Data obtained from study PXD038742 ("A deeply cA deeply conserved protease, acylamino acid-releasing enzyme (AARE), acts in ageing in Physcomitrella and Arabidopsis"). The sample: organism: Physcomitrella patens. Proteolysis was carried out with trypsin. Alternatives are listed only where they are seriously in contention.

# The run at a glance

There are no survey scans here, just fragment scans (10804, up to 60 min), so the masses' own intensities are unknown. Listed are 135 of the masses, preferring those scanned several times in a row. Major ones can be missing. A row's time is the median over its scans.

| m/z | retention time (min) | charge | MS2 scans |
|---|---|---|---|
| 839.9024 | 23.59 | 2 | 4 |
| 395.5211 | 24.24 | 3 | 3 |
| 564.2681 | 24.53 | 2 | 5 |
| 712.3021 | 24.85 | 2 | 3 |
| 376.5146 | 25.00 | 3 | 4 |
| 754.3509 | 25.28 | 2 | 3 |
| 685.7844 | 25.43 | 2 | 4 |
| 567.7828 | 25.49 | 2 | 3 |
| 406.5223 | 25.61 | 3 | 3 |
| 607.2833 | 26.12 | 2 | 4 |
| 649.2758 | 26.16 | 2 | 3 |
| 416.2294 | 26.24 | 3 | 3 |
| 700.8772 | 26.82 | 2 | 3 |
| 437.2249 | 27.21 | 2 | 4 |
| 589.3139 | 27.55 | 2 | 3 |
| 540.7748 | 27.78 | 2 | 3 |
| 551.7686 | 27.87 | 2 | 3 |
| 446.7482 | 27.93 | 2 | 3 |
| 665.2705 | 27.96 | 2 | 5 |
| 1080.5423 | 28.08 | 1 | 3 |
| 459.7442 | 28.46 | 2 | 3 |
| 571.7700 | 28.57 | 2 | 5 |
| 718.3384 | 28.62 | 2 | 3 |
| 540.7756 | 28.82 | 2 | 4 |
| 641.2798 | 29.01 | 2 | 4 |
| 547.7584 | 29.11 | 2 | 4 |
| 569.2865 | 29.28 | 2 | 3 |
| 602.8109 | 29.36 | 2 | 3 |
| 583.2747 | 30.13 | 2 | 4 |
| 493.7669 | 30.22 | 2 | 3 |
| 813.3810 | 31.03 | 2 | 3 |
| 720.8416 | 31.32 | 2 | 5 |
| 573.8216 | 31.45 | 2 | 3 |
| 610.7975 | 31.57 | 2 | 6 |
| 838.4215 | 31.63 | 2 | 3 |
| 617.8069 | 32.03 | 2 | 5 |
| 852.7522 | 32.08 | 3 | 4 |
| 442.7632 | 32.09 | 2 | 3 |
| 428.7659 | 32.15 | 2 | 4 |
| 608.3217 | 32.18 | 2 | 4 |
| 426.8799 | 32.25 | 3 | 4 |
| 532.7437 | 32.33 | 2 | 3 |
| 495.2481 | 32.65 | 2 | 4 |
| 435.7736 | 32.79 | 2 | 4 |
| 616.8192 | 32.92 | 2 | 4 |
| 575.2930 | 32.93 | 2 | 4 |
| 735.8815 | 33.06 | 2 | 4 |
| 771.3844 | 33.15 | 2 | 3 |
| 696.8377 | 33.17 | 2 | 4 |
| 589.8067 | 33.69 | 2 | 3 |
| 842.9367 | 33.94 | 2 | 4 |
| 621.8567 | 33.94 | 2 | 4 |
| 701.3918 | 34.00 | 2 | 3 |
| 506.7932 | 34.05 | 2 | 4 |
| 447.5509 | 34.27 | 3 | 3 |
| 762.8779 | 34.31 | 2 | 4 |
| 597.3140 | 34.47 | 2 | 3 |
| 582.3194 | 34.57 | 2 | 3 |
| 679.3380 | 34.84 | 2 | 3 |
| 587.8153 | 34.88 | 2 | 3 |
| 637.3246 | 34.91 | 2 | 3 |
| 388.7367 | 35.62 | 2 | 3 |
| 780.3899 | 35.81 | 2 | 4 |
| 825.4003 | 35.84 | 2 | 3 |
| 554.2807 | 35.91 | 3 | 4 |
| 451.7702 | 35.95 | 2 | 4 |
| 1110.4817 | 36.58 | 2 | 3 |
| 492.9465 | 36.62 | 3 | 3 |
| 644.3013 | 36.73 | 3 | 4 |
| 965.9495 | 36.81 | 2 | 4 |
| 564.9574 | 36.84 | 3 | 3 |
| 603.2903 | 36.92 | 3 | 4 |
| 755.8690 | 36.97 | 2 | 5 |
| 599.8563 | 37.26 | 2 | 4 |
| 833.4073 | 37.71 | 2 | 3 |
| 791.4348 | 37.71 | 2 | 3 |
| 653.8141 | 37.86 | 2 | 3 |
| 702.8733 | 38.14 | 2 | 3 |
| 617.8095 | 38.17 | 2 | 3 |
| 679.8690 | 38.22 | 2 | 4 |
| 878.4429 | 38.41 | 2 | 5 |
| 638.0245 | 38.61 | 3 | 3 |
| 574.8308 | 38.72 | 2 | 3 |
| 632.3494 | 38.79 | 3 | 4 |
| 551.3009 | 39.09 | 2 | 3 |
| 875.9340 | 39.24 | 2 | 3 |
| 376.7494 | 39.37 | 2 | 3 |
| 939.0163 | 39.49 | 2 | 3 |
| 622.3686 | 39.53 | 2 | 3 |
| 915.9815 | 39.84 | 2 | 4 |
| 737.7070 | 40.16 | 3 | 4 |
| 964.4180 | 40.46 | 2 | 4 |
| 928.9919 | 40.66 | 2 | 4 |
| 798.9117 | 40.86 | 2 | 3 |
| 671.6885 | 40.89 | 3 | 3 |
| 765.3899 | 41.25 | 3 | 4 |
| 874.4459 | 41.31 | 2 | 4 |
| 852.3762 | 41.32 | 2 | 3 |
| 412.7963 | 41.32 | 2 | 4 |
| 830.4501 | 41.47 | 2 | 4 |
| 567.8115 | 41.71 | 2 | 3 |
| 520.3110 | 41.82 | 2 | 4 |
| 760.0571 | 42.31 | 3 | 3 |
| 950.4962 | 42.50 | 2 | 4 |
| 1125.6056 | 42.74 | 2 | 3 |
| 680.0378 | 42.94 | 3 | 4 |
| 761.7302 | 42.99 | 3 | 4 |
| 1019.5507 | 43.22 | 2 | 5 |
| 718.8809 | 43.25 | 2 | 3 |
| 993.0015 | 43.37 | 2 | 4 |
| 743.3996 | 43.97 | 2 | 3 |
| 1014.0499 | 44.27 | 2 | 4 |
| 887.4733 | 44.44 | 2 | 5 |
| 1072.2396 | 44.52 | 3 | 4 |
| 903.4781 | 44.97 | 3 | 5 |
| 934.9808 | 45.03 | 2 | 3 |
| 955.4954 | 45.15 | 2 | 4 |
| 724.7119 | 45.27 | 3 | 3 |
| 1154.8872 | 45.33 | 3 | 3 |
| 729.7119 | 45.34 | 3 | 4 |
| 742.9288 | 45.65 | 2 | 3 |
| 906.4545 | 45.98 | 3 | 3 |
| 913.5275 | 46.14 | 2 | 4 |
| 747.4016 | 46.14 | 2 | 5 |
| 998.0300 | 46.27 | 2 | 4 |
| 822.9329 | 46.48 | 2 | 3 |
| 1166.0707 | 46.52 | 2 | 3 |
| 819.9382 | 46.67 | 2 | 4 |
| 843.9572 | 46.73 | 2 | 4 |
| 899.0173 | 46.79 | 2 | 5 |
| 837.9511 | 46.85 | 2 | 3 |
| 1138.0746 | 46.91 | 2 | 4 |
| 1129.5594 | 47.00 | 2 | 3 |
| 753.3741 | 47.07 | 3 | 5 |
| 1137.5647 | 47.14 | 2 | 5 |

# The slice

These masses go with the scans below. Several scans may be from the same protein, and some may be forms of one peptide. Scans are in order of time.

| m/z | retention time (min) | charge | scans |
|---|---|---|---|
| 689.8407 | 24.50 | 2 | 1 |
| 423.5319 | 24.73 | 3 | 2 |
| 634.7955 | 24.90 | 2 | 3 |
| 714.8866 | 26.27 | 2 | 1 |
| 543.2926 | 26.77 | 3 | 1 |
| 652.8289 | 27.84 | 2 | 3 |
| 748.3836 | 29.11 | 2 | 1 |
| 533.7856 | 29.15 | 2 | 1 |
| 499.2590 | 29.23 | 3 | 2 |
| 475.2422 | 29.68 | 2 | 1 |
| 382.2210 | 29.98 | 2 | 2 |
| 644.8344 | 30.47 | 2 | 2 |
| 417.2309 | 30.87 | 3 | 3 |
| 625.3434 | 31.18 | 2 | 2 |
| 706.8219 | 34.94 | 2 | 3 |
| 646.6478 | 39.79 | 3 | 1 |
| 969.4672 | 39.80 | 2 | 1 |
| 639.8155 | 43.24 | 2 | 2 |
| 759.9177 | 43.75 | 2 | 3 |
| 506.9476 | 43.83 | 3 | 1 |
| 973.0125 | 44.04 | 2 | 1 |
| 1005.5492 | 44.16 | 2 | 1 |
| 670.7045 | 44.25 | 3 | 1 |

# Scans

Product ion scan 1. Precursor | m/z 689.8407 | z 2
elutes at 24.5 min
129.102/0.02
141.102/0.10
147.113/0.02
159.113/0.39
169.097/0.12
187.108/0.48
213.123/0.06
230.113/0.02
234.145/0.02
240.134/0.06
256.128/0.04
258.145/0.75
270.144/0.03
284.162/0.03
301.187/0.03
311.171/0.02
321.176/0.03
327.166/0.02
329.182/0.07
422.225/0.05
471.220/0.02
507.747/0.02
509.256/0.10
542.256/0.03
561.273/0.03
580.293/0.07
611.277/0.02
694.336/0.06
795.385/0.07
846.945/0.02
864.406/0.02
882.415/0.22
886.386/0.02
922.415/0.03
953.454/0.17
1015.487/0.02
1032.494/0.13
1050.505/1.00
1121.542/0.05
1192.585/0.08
Best candidate: SVAAPASTNASTSSK (probable)
Fragment matches:
- y_1-18, 129.102
- y_1, 147.113
- a_2, 159.113
- b_2-18, 169.097
- b_2, 187.108
- y_2, 234.145
- b_3-18, 240.134
- internal PAS, 256.128
- b_3, 258.145
- a_4, 301.187
- b_4-18, 311.171
- y_3, 321.176
- internal APAS, 327.166
- b_4, 329.182
- y_4, 422.225
- internal PASTN, 471.220
- y_5, 509.256
- internal PASTNA, 542.256
- y_12^2, 561.273
- y_6, 580.293
- y_7, 694.336
- y_8, 795.385
- y_9-18, 864.406
- y_9, 882.415
- y_10, 953.454
- y_11-18, 1032.494
- y_11, 1050.505
- y_12, 1121.542
- y_13, 1192.585

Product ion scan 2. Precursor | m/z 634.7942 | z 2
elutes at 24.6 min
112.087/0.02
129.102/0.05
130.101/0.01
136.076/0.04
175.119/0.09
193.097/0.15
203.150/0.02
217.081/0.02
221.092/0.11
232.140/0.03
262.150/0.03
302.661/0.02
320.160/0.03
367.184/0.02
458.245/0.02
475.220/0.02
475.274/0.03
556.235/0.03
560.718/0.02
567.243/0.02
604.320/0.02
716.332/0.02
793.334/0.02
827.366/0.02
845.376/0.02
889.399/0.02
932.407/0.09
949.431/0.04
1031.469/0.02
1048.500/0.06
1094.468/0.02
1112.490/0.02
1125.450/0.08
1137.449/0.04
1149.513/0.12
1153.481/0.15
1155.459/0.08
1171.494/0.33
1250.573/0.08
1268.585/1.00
Best candidate: GYVSEEESGRR (secure)
Fragment matches:
- imm. R-17, 112.087
- imm. Y, 136.076
- y_1, 175.119
- a_2, 193.097
- b_2, 221.092
- y_5^2, 302.661
- b_3, 320.160
- y_6^2, 367.184
- y_4-17, 458.245
- y_8^2, 475.220
- y_4, 475.274
- y_5, 604.320
- y_6-17, 716.332
- y_7-17, 845.376
- y_8-17, 932.407
- y_8, 949.431
- y_9-17, 1031.469
- y_9, 1048.500
- b_10, 1094.468
- parent, 1268.585

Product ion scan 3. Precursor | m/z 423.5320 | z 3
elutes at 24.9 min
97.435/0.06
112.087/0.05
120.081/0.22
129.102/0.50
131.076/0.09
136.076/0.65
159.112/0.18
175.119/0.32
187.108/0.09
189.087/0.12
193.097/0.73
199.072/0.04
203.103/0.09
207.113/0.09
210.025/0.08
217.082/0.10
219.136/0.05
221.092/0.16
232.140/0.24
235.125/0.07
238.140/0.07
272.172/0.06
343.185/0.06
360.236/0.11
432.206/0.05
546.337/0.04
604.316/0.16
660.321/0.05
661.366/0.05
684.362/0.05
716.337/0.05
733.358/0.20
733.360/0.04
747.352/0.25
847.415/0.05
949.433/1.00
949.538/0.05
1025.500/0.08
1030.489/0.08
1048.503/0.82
Same neutral mass as scan 2, in a different charge state and at about the same time. The peaks in common include that scan's b_2, y_1, y_5, y_8 and y_9.
Best candidate: GYVSEEESGRR (secure)
Fragment matches:
- imm. R-17, 112.087
- imm. Y, 136.076
- internal VS-28, 159.112
- y_1, 175.119
- internal VS, 187.108
- internal SE-28, 189.087
- a_2, 193.097
- internal SE-18, 199.072
- internal SE, 217.082
- b_2, 221.092
- y_4^2, 238.140
- y_5, 604.316
- y_6-17, 716.337
- y_6, 733.358
- y_8, 949.433
- y_9-18, 1030.489
- y_9, 1048.503

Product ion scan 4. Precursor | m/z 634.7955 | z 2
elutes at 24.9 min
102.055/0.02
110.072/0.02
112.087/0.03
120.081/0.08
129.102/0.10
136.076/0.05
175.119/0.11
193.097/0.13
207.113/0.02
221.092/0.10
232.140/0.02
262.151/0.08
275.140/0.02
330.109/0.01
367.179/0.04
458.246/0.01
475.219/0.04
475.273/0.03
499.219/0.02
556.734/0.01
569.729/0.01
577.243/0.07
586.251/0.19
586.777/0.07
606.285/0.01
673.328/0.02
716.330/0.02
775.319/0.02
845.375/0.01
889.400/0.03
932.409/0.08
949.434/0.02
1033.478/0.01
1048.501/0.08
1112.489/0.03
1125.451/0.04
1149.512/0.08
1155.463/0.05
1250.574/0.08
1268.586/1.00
Same neutral mass as scan 3, in a different charge state and at about the same time. The peaks in common include that scan's b_2, y_1, y_8 and y_9.
Best candidate: GYVSEEESGRR (secure)
Fragment matches:
- imm. E, 102.055
- imm. R-17, 112.087
- imm. Y, 136.076
- y_1, 175.119
- a_2, 193.097
- b_2, 221.092
- y_6^2, 367.179
- y_4-17, 458.246
- y_8^2, 475.219
- y_4, 475.273
- y_10^2, 606.285
- y_6-17, 716.330
- y_7-17, 845.375
- y_8-17, 932.409
- y_8, 949.434
- y_9, 1048.501
- parent, 1268.586

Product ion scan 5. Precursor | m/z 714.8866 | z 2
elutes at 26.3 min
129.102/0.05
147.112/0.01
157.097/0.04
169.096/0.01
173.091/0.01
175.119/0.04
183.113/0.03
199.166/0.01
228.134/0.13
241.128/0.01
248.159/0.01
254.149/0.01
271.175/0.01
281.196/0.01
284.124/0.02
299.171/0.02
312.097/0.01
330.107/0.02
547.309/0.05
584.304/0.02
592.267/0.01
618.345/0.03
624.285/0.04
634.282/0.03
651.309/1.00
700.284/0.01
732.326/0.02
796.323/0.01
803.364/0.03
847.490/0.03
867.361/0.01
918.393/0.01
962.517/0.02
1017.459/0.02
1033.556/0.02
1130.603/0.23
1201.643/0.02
Best candidate: GVAAPADTKAPTTTK (secure)
Fragment matches:
- a_2, 129.102
- y_1, 147.112
- b_2, 157.097
- b_3, 228.134
- y_2, 248.159
- a_4, 271.175
- internal PAD, 284.124
- b_4, 299.171
- y_5, 547.309
- internal PADTKA, 584.304
- y_6, 618.345
- y_8, 847.490
- y_9, 962.517
- y_10, 1033.556
- y_11, 1130.603
- y_12, 1201.643

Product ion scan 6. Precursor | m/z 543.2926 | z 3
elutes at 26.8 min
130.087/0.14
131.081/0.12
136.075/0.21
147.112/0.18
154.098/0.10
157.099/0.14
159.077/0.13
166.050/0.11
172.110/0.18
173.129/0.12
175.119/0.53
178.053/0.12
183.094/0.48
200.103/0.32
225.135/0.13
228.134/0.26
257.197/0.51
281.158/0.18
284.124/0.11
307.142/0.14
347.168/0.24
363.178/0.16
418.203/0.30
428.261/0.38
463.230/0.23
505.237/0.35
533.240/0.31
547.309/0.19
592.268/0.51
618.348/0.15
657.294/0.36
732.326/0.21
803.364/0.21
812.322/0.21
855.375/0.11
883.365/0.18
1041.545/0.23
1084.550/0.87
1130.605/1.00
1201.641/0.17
Compared with scan 5, the neutral mass is about 199.10 Da heavier. The peaks in common include scan 5's y_1, y_5, y_6, y_11 and y_12.
Best candidate: AQGVAAPADTKAPTTTK (probable)
Fragment matches:
- y_1-17, 130.087
- y_1, 147.112
- a_2, 172.110
- b_2, 200.103
- internal GVA, 228.134
- internal PAD, 284.124
- y_5, 547.309
- y_6, 618.348
- y_11, 1130.605
- y_12, 1201.641

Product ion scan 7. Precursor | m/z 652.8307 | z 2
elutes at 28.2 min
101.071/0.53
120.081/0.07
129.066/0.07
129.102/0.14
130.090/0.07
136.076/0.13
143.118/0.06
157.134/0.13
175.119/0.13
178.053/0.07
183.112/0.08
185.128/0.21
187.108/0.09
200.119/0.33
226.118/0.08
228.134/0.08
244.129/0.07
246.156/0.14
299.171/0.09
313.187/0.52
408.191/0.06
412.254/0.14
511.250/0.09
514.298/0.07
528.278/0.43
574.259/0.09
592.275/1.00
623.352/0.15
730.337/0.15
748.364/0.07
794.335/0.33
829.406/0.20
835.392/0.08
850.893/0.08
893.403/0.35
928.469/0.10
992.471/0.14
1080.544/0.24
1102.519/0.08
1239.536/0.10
Best candidate: LAQVVSDPSM[+15.9949]NK (secure)
Fragment matches:
- imm. Q, 101.071
- y_1-18, 129.102
- a_2, 157.134
- b_2, 185.128
- internal VS, 187.108
- internal QV, 228.134
- y_2-17, 244.129
- internal AQV, 299.171
- b_3, 313.187
- y_3, 408.191
- b_4, 412.254
- y_5-64, 528.278
- y_5-18, 574.259
- y_5, 592.275
- y_7-64, 730.337
- y_7, 794.335
- y_8-64, 829.406
- y_8, 893.403
- y_9-64, 928.469
- y_9, 992.471
- y_10-18, 1102.519

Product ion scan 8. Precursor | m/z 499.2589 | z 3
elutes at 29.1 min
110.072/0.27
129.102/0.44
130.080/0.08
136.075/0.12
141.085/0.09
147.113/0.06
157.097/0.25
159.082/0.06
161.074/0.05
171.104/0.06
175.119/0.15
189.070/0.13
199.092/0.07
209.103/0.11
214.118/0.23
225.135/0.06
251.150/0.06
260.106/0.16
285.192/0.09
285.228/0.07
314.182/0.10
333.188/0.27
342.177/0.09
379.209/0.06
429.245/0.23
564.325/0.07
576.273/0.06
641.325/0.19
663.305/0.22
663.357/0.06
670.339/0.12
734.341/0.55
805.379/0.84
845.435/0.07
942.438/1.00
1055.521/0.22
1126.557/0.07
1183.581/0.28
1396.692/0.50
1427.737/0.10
Best candidate: VGGVGALHAASQDASR (secure)
Fragment matches:
- imm. H, 110.072
- a_2, 129.102
- b_2, 157.097
- y_1, 175.119
- internal HA, 209.103
- b_3, 214.118
- internal LH, 251.150
- y_3, 333.188
- internal GALH, 379.209
- y_5, 576.273
- y_6, 663.305
- y_14^2, 670.339
- y_7, 734.341
- y_8, 805.379
- y_9, 942.438
- y_10, 1055.521
- y_11, 1126.557
- y_12, 1183.581
- y_15, 1396.692

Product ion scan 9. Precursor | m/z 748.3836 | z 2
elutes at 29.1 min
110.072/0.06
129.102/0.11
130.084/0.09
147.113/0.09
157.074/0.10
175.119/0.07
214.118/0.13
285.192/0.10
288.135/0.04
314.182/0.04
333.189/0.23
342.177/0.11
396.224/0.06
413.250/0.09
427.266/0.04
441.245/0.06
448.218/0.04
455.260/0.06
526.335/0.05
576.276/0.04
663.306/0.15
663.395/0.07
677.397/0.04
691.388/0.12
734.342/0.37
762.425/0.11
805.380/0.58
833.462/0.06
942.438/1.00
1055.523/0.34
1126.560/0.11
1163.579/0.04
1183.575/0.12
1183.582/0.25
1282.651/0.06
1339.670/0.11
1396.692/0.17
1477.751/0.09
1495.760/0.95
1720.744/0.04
Same neutral mass as scan 8, in a different charge state and at about the same time. Shared peaks include scan 8's y_6, y_7, y_8, y_9, y_10, y_11, y_12 and y_15.
Best candidate: VGGVGALHAASQDASR (secure)
Fragment matches:
- imm. H, 110.072
- a_2, 129.102
- y_1, 175.119
- b_3, 214.118
- y_3, 333.189
- a_6, 413.250
- b_6, 441.245
- y_4, 448.218
- y_5, 576.276
- y_6, 663.306
- a_8, 663.395
- b_8, 691.388
- y_7, 734.342
- b_9, 762.425
- y_8, 805.380
- b_10, 833.462
- y_9, 942.438
- y_10, 1055.523
- y_11, 1126.560
- b_13, 1163.579
- y_12, 1183.582
- y_13, 1282.651
- y_14, 1339.670
- y_15, 1396.692
- parent, 1495.760

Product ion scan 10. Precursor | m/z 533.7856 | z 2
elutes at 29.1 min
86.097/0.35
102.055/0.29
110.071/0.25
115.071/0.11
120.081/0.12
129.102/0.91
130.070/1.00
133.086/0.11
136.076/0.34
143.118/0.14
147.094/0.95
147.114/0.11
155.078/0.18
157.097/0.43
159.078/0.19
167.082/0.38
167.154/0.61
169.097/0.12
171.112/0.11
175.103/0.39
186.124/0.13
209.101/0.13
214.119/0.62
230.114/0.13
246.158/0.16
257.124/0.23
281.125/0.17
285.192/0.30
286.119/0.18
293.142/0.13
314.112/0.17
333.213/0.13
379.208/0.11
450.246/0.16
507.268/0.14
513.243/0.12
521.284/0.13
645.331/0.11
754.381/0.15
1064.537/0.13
Against scan 9, the neutral mass is about 429.20 Da lighter. Recurring here: that scan's b_3. Moved by the same mass: that scan's y_9 to 513.243 (y_5 here), y_12 to 754.381 (y_8 here).
Best candidate: VGGVGALHAASQ (uncertain)
Fragment matches:
- imm. L/I, 86.097
- imm. H, 110.071
- a_2, 129.102
- b_2, 157.097
- a_3, 186.124
- b_3, 214.119
- internal AAS, 230.114
- internal GALH, 379.208
- y_5, 513.243
- y_8, 754.381

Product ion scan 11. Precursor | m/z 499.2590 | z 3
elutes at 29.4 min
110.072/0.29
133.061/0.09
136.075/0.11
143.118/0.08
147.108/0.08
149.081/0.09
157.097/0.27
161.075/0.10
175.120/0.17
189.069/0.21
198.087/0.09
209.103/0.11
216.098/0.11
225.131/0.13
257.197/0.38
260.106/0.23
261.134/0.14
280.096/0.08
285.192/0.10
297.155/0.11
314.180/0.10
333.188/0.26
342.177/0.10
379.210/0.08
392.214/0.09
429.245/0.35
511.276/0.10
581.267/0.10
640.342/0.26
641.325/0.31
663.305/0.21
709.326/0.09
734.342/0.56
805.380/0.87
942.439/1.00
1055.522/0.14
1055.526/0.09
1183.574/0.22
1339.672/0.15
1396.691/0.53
Same precursor as scan 8 and at about the same time. Recurring here: that scan's y_3, y_6, y_7, y_8, y_9, y_10, y_12 and y_15.
Best candidate: VGGVGALHAASQDASR (secure)
Fragment matches:
- imm. H, 110.072
- b_2, 157.097
- y_1, 175.120
- internal HA, 209.103
- y_4-17^2, 216.098
- y_3, 333.188
- internal GALH, 379.210
- y_6, 663.305
- y_7, 734.342
- y_8, 805.380
- y_9, 942.439
- y_10, 1055.522
- y_12, 1183.574
- y_14, 1339.672
- y_15, 1396.691

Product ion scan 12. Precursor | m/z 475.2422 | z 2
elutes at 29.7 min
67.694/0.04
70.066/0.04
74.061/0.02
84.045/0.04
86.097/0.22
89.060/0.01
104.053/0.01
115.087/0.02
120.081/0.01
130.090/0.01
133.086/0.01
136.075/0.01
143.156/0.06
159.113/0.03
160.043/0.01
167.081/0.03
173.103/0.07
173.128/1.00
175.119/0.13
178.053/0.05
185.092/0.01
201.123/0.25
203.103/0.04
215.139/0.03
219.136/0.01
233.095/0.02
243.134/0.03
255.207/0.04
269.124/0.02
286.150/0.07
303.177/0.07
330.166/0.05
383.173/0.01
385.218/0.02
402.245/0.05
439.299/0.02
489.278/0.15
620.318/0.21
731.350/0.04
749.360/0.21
Best candidate: SLEMSVQR (secure)
Fragment matches:
- imm. E-18, 84.045
- imm. L/I, 86.097
- imm. M, 104.053
- a_2, 173.128
- y_1, 175.119
- b_2, 201.123
- internal LE-28, 215.139
- internal LE, 243.134
- y_2-17, 286.150
- y_2, 303.177
- b_3, 330.166
- y_3-17, 385.218
- y_3, 402.245
- y_4, 489.278
- y_5, 620.318
- y_6-18, 731.350
- y_6, 749.360

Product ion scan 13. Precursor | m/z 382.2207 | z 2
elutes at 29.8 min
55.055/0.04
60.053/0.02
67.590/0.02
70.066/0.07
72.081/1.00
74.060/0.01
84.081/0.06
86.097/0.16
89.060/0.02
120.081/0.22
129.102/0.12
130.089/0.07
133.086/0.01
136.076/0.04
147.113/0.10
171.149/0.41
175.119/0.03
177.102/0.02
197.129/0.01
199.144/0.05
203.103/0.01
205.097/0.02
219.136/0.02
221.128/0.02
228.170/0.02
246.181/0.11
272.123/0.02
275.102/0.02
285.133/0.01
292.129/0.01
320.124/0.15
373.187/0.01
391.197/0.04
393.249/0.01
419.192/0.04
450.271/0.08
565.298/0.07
Best candidate: VVDGFVK (secure)
Fragment matches:
- imm. V, 72.081
- imm. K-17, 84.081
- imm. F, 120.081
- y_1-18, 129.102
- y_1, 147.113
- a_2, 171.149
- internal GF-28, 177.102
- b_2, 199.144
- internal GF, 205.097
- y_2-18, 228.170
- y_2, 246.181
- internal VDG, 272.123
- internal DGF, 320.124
- y_3, 393.249
- internal VDGF, 419.192
- y_4, 450.271
- y_5, 565.298

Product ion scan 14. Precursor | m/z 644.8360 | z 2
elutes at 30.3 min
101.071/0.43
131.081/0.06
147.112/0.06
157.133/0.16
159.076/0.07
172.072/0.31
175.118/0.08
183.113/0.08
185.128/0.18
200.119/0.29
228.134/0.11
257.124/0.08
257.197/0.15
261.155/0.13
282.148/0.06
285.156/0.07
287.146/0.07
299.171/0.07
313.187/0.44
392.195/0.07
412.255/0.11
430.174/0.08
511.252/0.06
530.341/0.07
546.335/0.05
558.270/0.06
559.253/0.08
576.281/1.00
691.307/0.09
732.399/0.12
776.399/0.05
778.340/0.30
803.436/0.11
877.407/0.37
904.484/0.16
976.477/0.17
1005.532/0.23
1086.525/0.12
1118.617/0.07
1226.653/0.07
Relative to scan 7, this peptide measures about 15.99 Da lighter. Recurring here: that scan's b_2, b_3 and b_4. Shifted by that mass: scan 7's y_3 to 392.195, y_5 to 576.281, y_7 to 778.340, y_8 to 877.407, y_9 to 976.477.
Best candidate: LAQVVSDPSMNK (probable)
Fragment matches:
- imm. Q, 101.071
- y_1, 147.112
- a_2, 157.133
- b_2, 185.128
- internal QV, 228.134
- y_2, 261.155
- internal AQV, 299.171
- b_3, 313.187
- y_3, 392.195
- b_4, 412.255
- internal PSMN, 430.174
- y_5-18, 558.270
- y_5-17, 559.253
- y_5, 576.281
- y_6, 691.307
- y_7, 778.340
- y_8, 877.407
- y_9, 976.477
- y_10-18, 1086.525

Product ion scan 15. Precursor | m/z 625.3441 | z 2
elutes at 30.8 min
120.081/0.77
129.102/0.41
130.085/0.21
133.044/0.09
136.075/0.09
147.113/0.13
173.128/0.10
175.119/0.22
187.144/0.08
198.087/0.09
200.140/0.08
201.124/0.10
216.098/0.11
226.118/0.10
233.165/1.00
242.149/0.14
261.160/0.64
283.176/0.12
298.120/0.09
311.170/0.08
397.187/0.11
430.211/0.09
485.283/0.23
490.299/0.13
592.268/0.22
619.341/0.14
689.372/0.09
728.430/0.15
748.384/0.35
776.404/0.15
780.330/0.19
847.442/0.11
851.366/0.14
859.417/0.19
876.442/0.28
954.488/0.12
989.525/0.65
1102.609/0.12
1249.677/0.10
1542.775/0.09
Best candidate: FLLQEETNKK (secure)
Fragment matches:
- imm. F, 120.081
- y_1-18, 129.102
- y_1-17, 130.085
- y_1, 147.113
- internal TN-18, 198.087
- internal TN, 216.098
- a_2, 233.165
- internal LQ, 242.149
- b_2, 261.160
- y_7-17^2, 430.211
- y_4, 490.299
- y_5, 619.341
- y_6, 748.384
- y_7-17, 859.417
- y_7, 876.442
- y_8, 989.525
- y_9, 1102.609
- parent, 1249.677

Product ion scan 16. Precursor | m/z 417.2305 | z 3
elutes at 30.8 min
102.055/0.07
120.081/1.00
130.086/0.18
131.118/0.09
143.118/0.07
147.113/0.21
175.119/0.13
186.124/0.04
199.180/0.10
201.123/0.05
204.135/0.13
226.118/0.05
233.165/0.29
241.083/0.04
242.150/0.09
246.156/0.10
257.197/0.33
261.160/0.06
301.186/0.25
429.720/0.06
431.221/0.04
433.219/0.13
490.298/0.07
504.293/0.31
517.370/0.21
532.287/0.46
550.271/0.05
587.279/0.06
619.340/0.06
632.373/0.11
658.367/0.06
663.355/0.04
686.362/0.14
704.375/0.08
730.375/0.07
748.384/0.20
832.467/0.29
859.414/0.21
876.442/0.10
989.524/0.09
Same neutral mass as scan 15, at another charge and at about the same time. Shared peaks include that scan's b_2, y_1, y_4, y_5, y_6, y_7 and y_8.
Best candidate: FLLQEETNKK (secure)
Fragment matches:
- imm. E, 102.055
- imm. F, 120.081
- y_1-17, 130.086
- y_1, 147.113
- a_2, 233.165
- internal LQ, 242.150
- y_2-18, 257.197
- b_2, 261.160
- y_7-18^2, 429.720
- y_4, 490.298
- y_5, 619.340
- y_6-18, 730.375
- y_6, 748.384
- y_7-17, 859.414
- y_7, 876.442
- y_8, 989.524

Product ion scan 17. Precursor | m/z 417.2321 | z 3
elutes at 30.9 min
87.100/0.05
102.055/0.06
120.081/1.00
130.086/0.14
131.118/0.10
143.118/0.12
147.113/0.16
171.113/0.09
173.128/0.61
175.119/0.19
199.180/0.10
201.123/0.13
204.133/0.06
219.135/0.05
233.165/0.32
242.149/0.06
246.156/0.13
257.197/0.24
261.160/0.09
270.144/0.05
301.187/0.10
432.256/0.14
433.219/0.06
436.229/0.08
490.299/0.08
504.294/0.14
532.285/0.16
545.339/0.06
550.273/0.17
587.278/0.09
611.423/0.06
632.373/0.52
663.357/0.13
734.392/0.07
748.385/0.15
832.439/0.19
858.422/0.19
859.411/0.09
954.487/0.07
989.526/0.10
The same neutral mass as scan 15, at another charge and at about the same time. The peaks in common include scan 15's b_2, y_1, y_4, y_6 and y_8.
Best candidate: FLLQEETNKK (probable)
Fragment matches:
- imm. E, 102.055
- imm. F, 120.081
- y_1-17, 130.086
- y_1, 147.113
- a_2, 233.165
- y_2-18, 257.197
- b_2, 261.160
- y_4, 490.299
- y_6, 748.385
- y_7-17, 859.411
- y_8, 989.526

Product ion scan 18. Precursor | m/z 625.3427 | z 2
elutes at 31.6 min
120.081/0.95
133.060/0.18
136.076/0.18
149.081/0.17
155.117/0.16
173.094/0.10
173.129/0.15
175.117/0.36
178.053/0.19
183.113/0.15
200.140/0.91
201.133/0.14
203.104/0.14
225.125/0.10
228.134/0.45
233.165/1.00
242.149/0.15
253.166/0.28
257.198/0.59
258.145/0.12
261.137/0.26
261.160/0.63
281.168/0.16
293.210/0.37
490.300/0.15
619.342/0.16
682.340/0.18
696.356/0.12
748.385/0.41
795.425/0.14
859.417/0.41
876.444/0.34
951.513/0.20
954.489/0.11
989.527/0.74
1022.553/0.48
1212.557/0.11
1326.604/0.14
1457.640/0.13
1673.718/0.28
The same neutral mass as scan 16, at another charge. The peaks in common include scan 16's b_2, y_4, y_5, y_6, y_7 and y_8.
Best candidate: FLLQEETNKK (secure)
Fragment matches:
- imm. F, 120.081
- a_2, 233.165
- y_2-18, 257.198
- b_2, 261.160
- y_4, 490.300
- y_5, 619.342
- y_6, 748.385
- y_7-17, 859.417
- y_7, 876.444
- y_8, 989.527

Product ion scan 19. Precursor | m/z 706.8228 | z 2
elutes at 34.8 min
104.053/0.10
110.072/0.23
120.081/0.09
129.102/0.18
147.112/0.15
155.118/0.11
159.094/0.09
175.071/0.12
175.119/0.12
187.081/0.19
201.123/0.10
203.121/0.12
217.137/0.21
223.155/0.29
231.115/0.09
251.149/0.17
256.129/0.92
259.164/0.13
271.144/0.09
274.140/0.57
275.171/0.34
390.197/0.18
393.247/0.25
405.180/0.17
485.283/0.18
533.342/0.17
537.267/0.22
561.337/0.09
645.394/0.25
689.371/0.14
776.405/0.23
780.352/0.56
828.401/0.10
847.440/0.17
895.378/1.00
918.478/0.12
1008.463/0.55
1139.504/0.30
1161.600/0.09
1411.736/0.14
Best candidate: SSVMIDGGEFDGAK (secure)
Fragment matches:
- imm. M, 104.053
- imm. F, 120.081
- y_1-18, 129.102
- y_1, 147.112
- b_2, 175.071
- y_2-17, 201.123
- internal VM-28, 203.121
- internal VM, 231.115
- b_3-18, 256.129
- b_3, 274.140
- y_3, 275.171
- y_4, 390.197
- b_4, 405.180
- y_5, 537.267
- y_8, 780.352
- y_9, 895.378
- y_10, 1008.463
- y_11, 1139.504

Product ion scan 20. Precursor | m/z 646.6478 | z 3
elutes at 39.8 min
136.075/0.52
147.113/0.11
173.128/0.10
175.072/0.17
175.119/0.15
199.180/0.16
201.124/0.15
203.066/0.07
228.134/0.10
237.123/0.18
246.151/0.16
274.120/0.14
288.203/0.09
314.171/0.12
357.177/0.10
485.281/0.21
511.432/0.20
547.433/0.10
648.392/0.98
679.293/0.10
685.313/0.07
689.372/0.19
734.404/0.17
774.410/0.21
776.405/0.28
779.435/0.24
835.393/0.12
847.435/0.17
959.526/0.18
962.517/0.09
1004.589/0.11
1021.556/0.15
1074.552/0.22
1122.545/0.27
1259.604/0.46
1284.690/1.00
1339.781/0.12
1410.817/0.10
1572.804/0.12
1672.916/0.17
Best candidate: DSYTVIHC[+57.0215]DLSSLNSVK (probable)
Fragment matches:
- imm. Y, 136.075
- y_1, 147.113
- a_2, 175.072
- b_2, 203.066
- y_7, 734.404
- y_9, 962.517
- y_10, 1122.545
- y_11, 1259.604
- y_14, 1572.804

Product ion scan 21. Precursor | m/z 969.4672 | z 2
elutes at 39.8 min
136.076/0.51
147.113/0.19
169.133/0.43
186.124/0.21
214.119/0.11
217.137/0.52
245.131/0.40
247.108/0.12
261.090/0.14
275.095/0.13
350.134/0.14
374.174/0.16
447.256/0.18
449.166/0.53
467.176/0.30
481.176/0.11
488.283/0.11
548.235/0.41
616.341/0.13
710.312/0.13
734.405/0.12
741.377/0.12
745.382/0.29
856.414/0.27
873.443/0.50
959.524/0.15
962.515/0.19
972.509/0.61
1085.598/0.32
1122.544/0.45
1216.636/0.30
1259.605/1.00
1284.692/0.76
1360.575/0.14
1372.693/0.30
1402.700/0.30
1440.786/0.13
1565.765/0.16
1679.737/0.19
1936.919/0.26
Same neutral mass as scan 20, at another charge and at about the same time. Shared peaks include that scan's y_1, y_7, y_9, y_10 and y_11.
Best candidate: DSYTVIHC[+57.0215]DLSSLNSVK (secure)
Fragment matches:
- imm. Y, 136.076
- y_1, 147.113
- y_4, 447.256
- b_4-18, 449.166
- b_4, 467.176
- b_5-18, 548.235
- y_7, 734.405
- y_9, 962.515
- y_10, 1122.544
- y_11, 1259.605
- b_12-18, 1360.575
- y_12, 1372.693
Another precursor seems to contribute: LMEYGEMLVQEQQNVK (2+), giving b_2 245.131, b_3 374.174, y_4 488.283, y_5 616.341, y_6 745.382, y_7 873.443, y_8 972.509, y_9 1085.598, y_10 1216.636, y_12 1402.700, y_13 1565.765

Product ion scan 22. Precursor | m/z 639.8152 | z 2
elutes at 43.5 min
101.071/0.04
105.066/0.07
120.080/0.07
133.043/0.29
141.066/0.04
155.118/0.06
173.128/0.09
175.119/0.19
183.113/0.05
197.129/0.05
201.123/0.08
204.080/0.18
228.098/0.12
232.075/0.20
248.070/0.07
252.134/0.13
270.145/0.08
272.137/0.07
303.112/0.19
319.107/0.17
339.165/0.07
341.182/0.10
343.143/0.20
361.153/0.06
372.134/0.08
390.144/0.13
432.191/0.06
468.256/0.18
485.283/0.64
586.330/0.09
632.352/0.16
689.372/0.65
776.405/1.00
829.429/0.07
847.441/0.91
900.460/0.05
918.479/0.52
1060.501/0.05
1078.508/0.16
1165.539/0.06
Best candidate: none found

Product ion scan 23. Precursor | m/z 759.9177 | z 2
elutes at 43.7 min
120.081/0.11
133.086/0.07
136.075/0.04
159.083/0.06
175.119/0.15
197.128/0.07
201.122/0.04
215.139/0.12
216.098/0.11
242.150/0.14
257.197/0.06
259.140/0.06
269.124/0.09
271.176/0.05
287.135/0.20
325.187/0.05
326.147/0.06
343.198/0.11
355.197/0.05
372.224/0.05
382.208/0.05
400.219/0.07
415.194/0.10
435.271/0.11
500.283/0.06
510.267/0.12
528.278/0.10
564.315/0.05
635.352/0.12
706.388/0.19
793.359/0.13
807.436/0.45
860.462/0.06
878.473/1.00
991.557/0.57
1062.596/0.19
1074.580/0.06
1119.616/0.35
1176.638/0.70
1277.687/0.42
Best candidate: GAITGGAIATAAEFLR (secure)
Fragment matches:
- imm. F, 120.081
- y_1, 175.119
- internal IT-18, 197.128
- internal IT, 215.139
- internal TGG, 216.098
- b_3, 242.150
- y_2-17, 271.176
- internal TGGA, 287.135
- b_4-18, 325.187
- b_4, 343.198
- a_5, 372.224
- b_5-18, 382.208
- b_5, 400.219
- y_3, 435.271
- a_7, 500.283
- b_7-18, 510.267
- b_7, 528.278
- y_4, 564.315
- y_5, 635.352
- y_6, 706.388
- y_7, 807.436
- y_8-18, 860.462
- y_8, 878.473
- y_9, 991.557
- y_10, 1062.596
- y_11, 1119.616
- y_12, 1176.638
- y_13, 1277.687

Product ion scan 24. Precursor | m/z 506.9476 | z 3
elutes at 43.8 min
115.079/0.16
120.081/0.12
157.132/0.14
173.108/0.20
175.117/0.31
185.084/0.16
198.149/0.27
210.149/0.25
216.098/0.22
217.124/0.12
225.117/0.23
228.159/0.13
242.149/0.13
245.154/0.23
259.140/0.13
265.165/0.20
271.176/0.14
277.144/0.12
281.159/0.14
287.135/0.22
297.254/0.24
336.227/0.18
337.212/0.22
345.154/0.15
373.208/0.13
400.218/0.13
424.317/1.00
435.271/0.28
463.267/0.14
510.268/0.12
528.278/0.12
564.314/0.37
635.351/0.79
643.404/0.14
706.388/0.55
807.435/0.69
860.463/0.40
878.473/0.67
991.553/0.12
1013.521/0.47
The same neutral mass as scan 23, at another charge and at about the same time. Recurring here: scan 23's y_1, y_3, y_4, y_5, y_6, y_7, y_8 and y_9.
Best candidate: GAITGGAIATAAEFLR (secure)
Fragment matches:
- imm. F, 120.081
- y_1, 175.117
- internal TGG, 216.098
- b_3, 242.149
- y_2-17, 271.176
- internal TGGA, 287.135
- b_5, 400.218
- y_3, 435.271
- b_7-18, 510.268
- b_7, 528.278
- y_4, 564.314
- y_5, 635.351
- y_6, 706.388
- y_7, 807.435
- y_8-18, 860.463
- y_8, 878.473
- y_9, 991.553

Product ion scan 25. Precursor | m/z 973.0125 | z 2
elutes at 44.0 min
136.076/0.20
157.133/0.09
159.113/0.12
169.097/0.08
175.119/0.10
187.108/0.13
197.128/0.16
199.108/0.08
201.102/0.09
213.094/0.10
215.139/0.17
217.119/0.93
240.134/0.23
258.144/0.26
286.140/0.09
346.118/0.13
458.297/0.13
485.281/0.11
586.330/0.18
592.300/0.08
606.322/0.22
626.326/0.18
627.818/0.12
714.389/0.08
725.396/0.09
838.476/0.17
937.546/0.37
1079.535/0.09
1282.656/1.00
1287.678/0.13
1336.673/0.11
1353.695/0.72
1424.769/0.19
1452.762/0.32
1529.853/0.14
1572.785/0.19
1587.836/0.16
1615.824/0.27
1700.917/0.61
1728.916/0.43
Best candidate: SGRPLDVLVC[+57.0215]NAAVYLPT (secure)
Fragment matches:
- imm. Y, 136.076
- y_2-18, 199.108
- y_2, 217.119
- internal C[+57.0215]NA, 346.118
- b_6, 626.326
- b_7, 725.396
- b_8, 838.476
- b_9, 937.546
- b_12, 1282.656
- b_13-17, 1336.673
- b_13, 1353.695
- a_14, 1424.769
- b_14, 1452.762
- a_15, 1587.836
- b_15, 1615.824
- a_16, 1700.917
- b_16, 1728.916

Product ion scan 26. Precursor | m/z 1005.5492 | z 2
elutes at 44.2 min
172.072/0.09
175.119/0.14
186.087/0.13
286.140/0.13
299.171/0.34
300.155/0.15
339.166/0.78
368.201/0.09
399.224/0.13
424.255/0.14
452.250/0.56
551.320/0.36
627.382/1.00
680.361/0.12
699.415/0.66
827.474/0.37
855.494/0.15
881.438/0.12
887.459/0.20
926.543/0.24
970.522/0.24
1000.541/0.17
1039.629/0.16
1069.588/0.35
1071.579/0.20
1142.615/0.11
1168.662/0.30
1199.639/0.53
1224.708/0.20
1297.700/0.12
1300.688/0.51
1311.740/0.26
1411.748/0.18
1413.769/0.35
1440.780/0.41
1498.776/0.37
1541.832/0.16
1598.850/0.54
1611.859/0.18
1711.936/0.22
Best candidate: NALLGGALTGAALSLTEANPR (secure)
Fragment matches:
- y_1, 175.119
- b_2, 186.087
- b_3, 299.171
- b_5-17, 452.250
- y_8, 887.459
- y_9, 1000.541
- y_10, 1071.579
- y_11, 1142.615
- y_12, 1199.639
- y_13, 1300.688
- y_14, 1413.769
- y_16, 1541.832
- y_17, 1598.850
- y_18, 1711.936

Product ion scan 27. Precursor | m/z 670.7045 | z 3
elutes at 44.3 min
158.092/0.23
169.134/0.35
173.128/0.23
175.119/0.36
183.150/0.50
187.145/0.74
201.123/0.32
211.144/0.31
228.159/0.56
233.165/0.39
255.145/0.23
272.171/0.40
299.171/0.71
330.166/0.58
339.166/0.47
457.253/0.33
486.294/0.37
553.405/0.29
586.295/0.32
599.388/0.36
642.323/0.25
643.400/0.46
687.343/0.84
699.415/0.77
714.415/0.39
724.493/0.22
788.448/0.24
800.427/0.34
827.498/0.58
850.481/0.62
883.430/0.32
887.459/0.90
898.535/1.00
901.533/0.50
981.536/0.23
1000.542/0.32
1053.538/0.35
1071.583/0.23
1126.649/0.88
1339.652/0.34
The same neutral mass as scan 26, in a different charge state and at about the same time. The peaks in common include scan 26's b_3, y_1, y_8, y_9 and y_10.
Best candidate: NALLGGALTGAALSLTEANPR (secure)
Fragment matches:
- a_2, 158.092
- y_1, 175.119
- y_2-17, 255.145
- y_2, 272.171
- b_3, 299.171
- y_4, 457.253
- y_5, 586.295
- y_6, 687.343
- y_7, 800.427
- b_10-18, 850.481
- y_8, 887.459
- y_9, 1000.542
- y_10, 1071.583

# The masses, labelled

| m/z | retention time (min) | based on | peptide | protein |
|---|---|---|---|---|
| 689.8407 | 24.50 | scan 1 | SVAAPASTNASTSSK | a variant or close relative of NADPH-protochlorophyllide oxidoreductase (A0A7I4ACN7) |
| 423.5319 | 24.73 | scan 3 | GYVSEEESGRR | a variant or close relative of NADPH-protochlorophyllide oxidoreductase (A0A7I4ACN7) |
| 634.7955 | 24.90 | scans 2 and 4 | GYVSEEESGRR | a variant or close relative of NADPH-protochlorophyllide oxidoreductase (A0A7I4ACN7) |
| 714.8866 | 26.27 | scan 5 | GVAAPADTKAPTTTK | NADPH-protochlorophyllide oxidoreductase (A0A7I4ACN7) |
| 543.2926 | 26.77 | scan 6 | AQGVAAPADTKAPTTTK | NADPH-protochlorophyllide oxidoreductase (A0A7I4ACN7) |
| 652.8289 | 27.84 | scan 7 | LAQVVSDPSM[+15.9949]NK | a variant or close relative of NADPH-protochlorophyllide oxidoreductase (A0A7I4ACN7) |
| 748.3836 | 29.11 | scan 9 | VGGVGALHAASQDASR | Uncharacterized protein (A9T2Y3) |
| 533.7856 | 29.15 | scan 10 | VGGVGALHAASQ (uncertain) | Uncharacterized protein (A9T2Y3), if the peptide is right |
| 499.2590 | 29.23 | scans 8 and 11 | VGGVGALHAASQDASR | Uncharacterized protein (A9T2Y3) |
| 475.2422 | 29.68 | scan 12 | SLEMSVQR | Uncharacterized protein (A9T2Y3) |
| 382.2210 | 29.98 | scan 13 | VVDGFVK | Uncharacterized protein (A9T2Y3) |
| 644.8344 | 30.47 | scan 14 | LAQVVSDPSMNK | a variant or close relative of NADPH-protochlorophyllide oxidoreductase (A0A7I4ACN7) |
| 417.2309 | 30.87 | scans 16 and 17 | FLLQEETNKK | Uncharacterized protein (A9T2Y3) |
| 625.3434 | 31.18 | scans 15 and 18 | FLLQEETNKK | Uncharacterized protein (A9T2Y3) |
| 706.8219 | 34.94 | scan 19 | SSVMIDGGEFDGAK | NADPH-protochlorophyllide oxidoreductase (A0A7I4ACN7) |
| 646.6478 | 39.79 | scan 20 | DSYTVIHC[+57.0215]DLSSLNSVK | NADPH-protochlorophyllide oxidoreductase (A0A7I4ACN7) |
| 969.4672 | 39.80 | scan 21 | DSYTVIHC[+57.0215]DLSSLNSVK | NADPH-protochlorophyllide oxidoreductase (A0A7I4ACN7) |
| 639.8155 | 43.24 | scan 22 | no label | - |
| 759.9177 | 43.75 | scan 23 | GAITGGAIATAAEFLR | Uncharacterized protein (A9T2Y3) |
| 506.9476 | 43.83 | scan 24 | GAITGGAIATAAEFLR | Uncharacterized protein (A9T2Y3) |
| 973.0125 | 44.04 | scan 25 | SGRPLDVLVC[+57.0215]NAAVYLPT | NADPH-protochlorophyllide oxidoreductase (A0A7I4ACN7) |
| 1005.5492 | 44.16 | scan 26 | NALLGGALTGAALSLTEANPR | Uncharacterized protein (A9T2Y3) |
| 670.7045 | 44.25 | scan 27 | NALLGGALTGAALSLTEANPR | Uncharacterized protein (A9T2Y3) |

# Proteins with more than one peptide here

- Scans 1, 2, 3, 4, 5, 6, 7, 14, 19, 20, 21 and 25: 8 peptides of NADPH-protochlorophyllide oxidoreductase (LOC112289846, A0A7I4ACN7, Physcomitrium patens) or of its close relatives.
- Scans 8, 9, 11, 12, 13, 15, 16, 17, 18, 23, 24, 26 and 27: 6 peptides of Uncharacterized protein (LOC112280612, A9T2Y3, Physcomitrium patens). These scans cover residues 29-69, 102-122 and 129-144 of its 147 residues. Scan 10 may belong here too.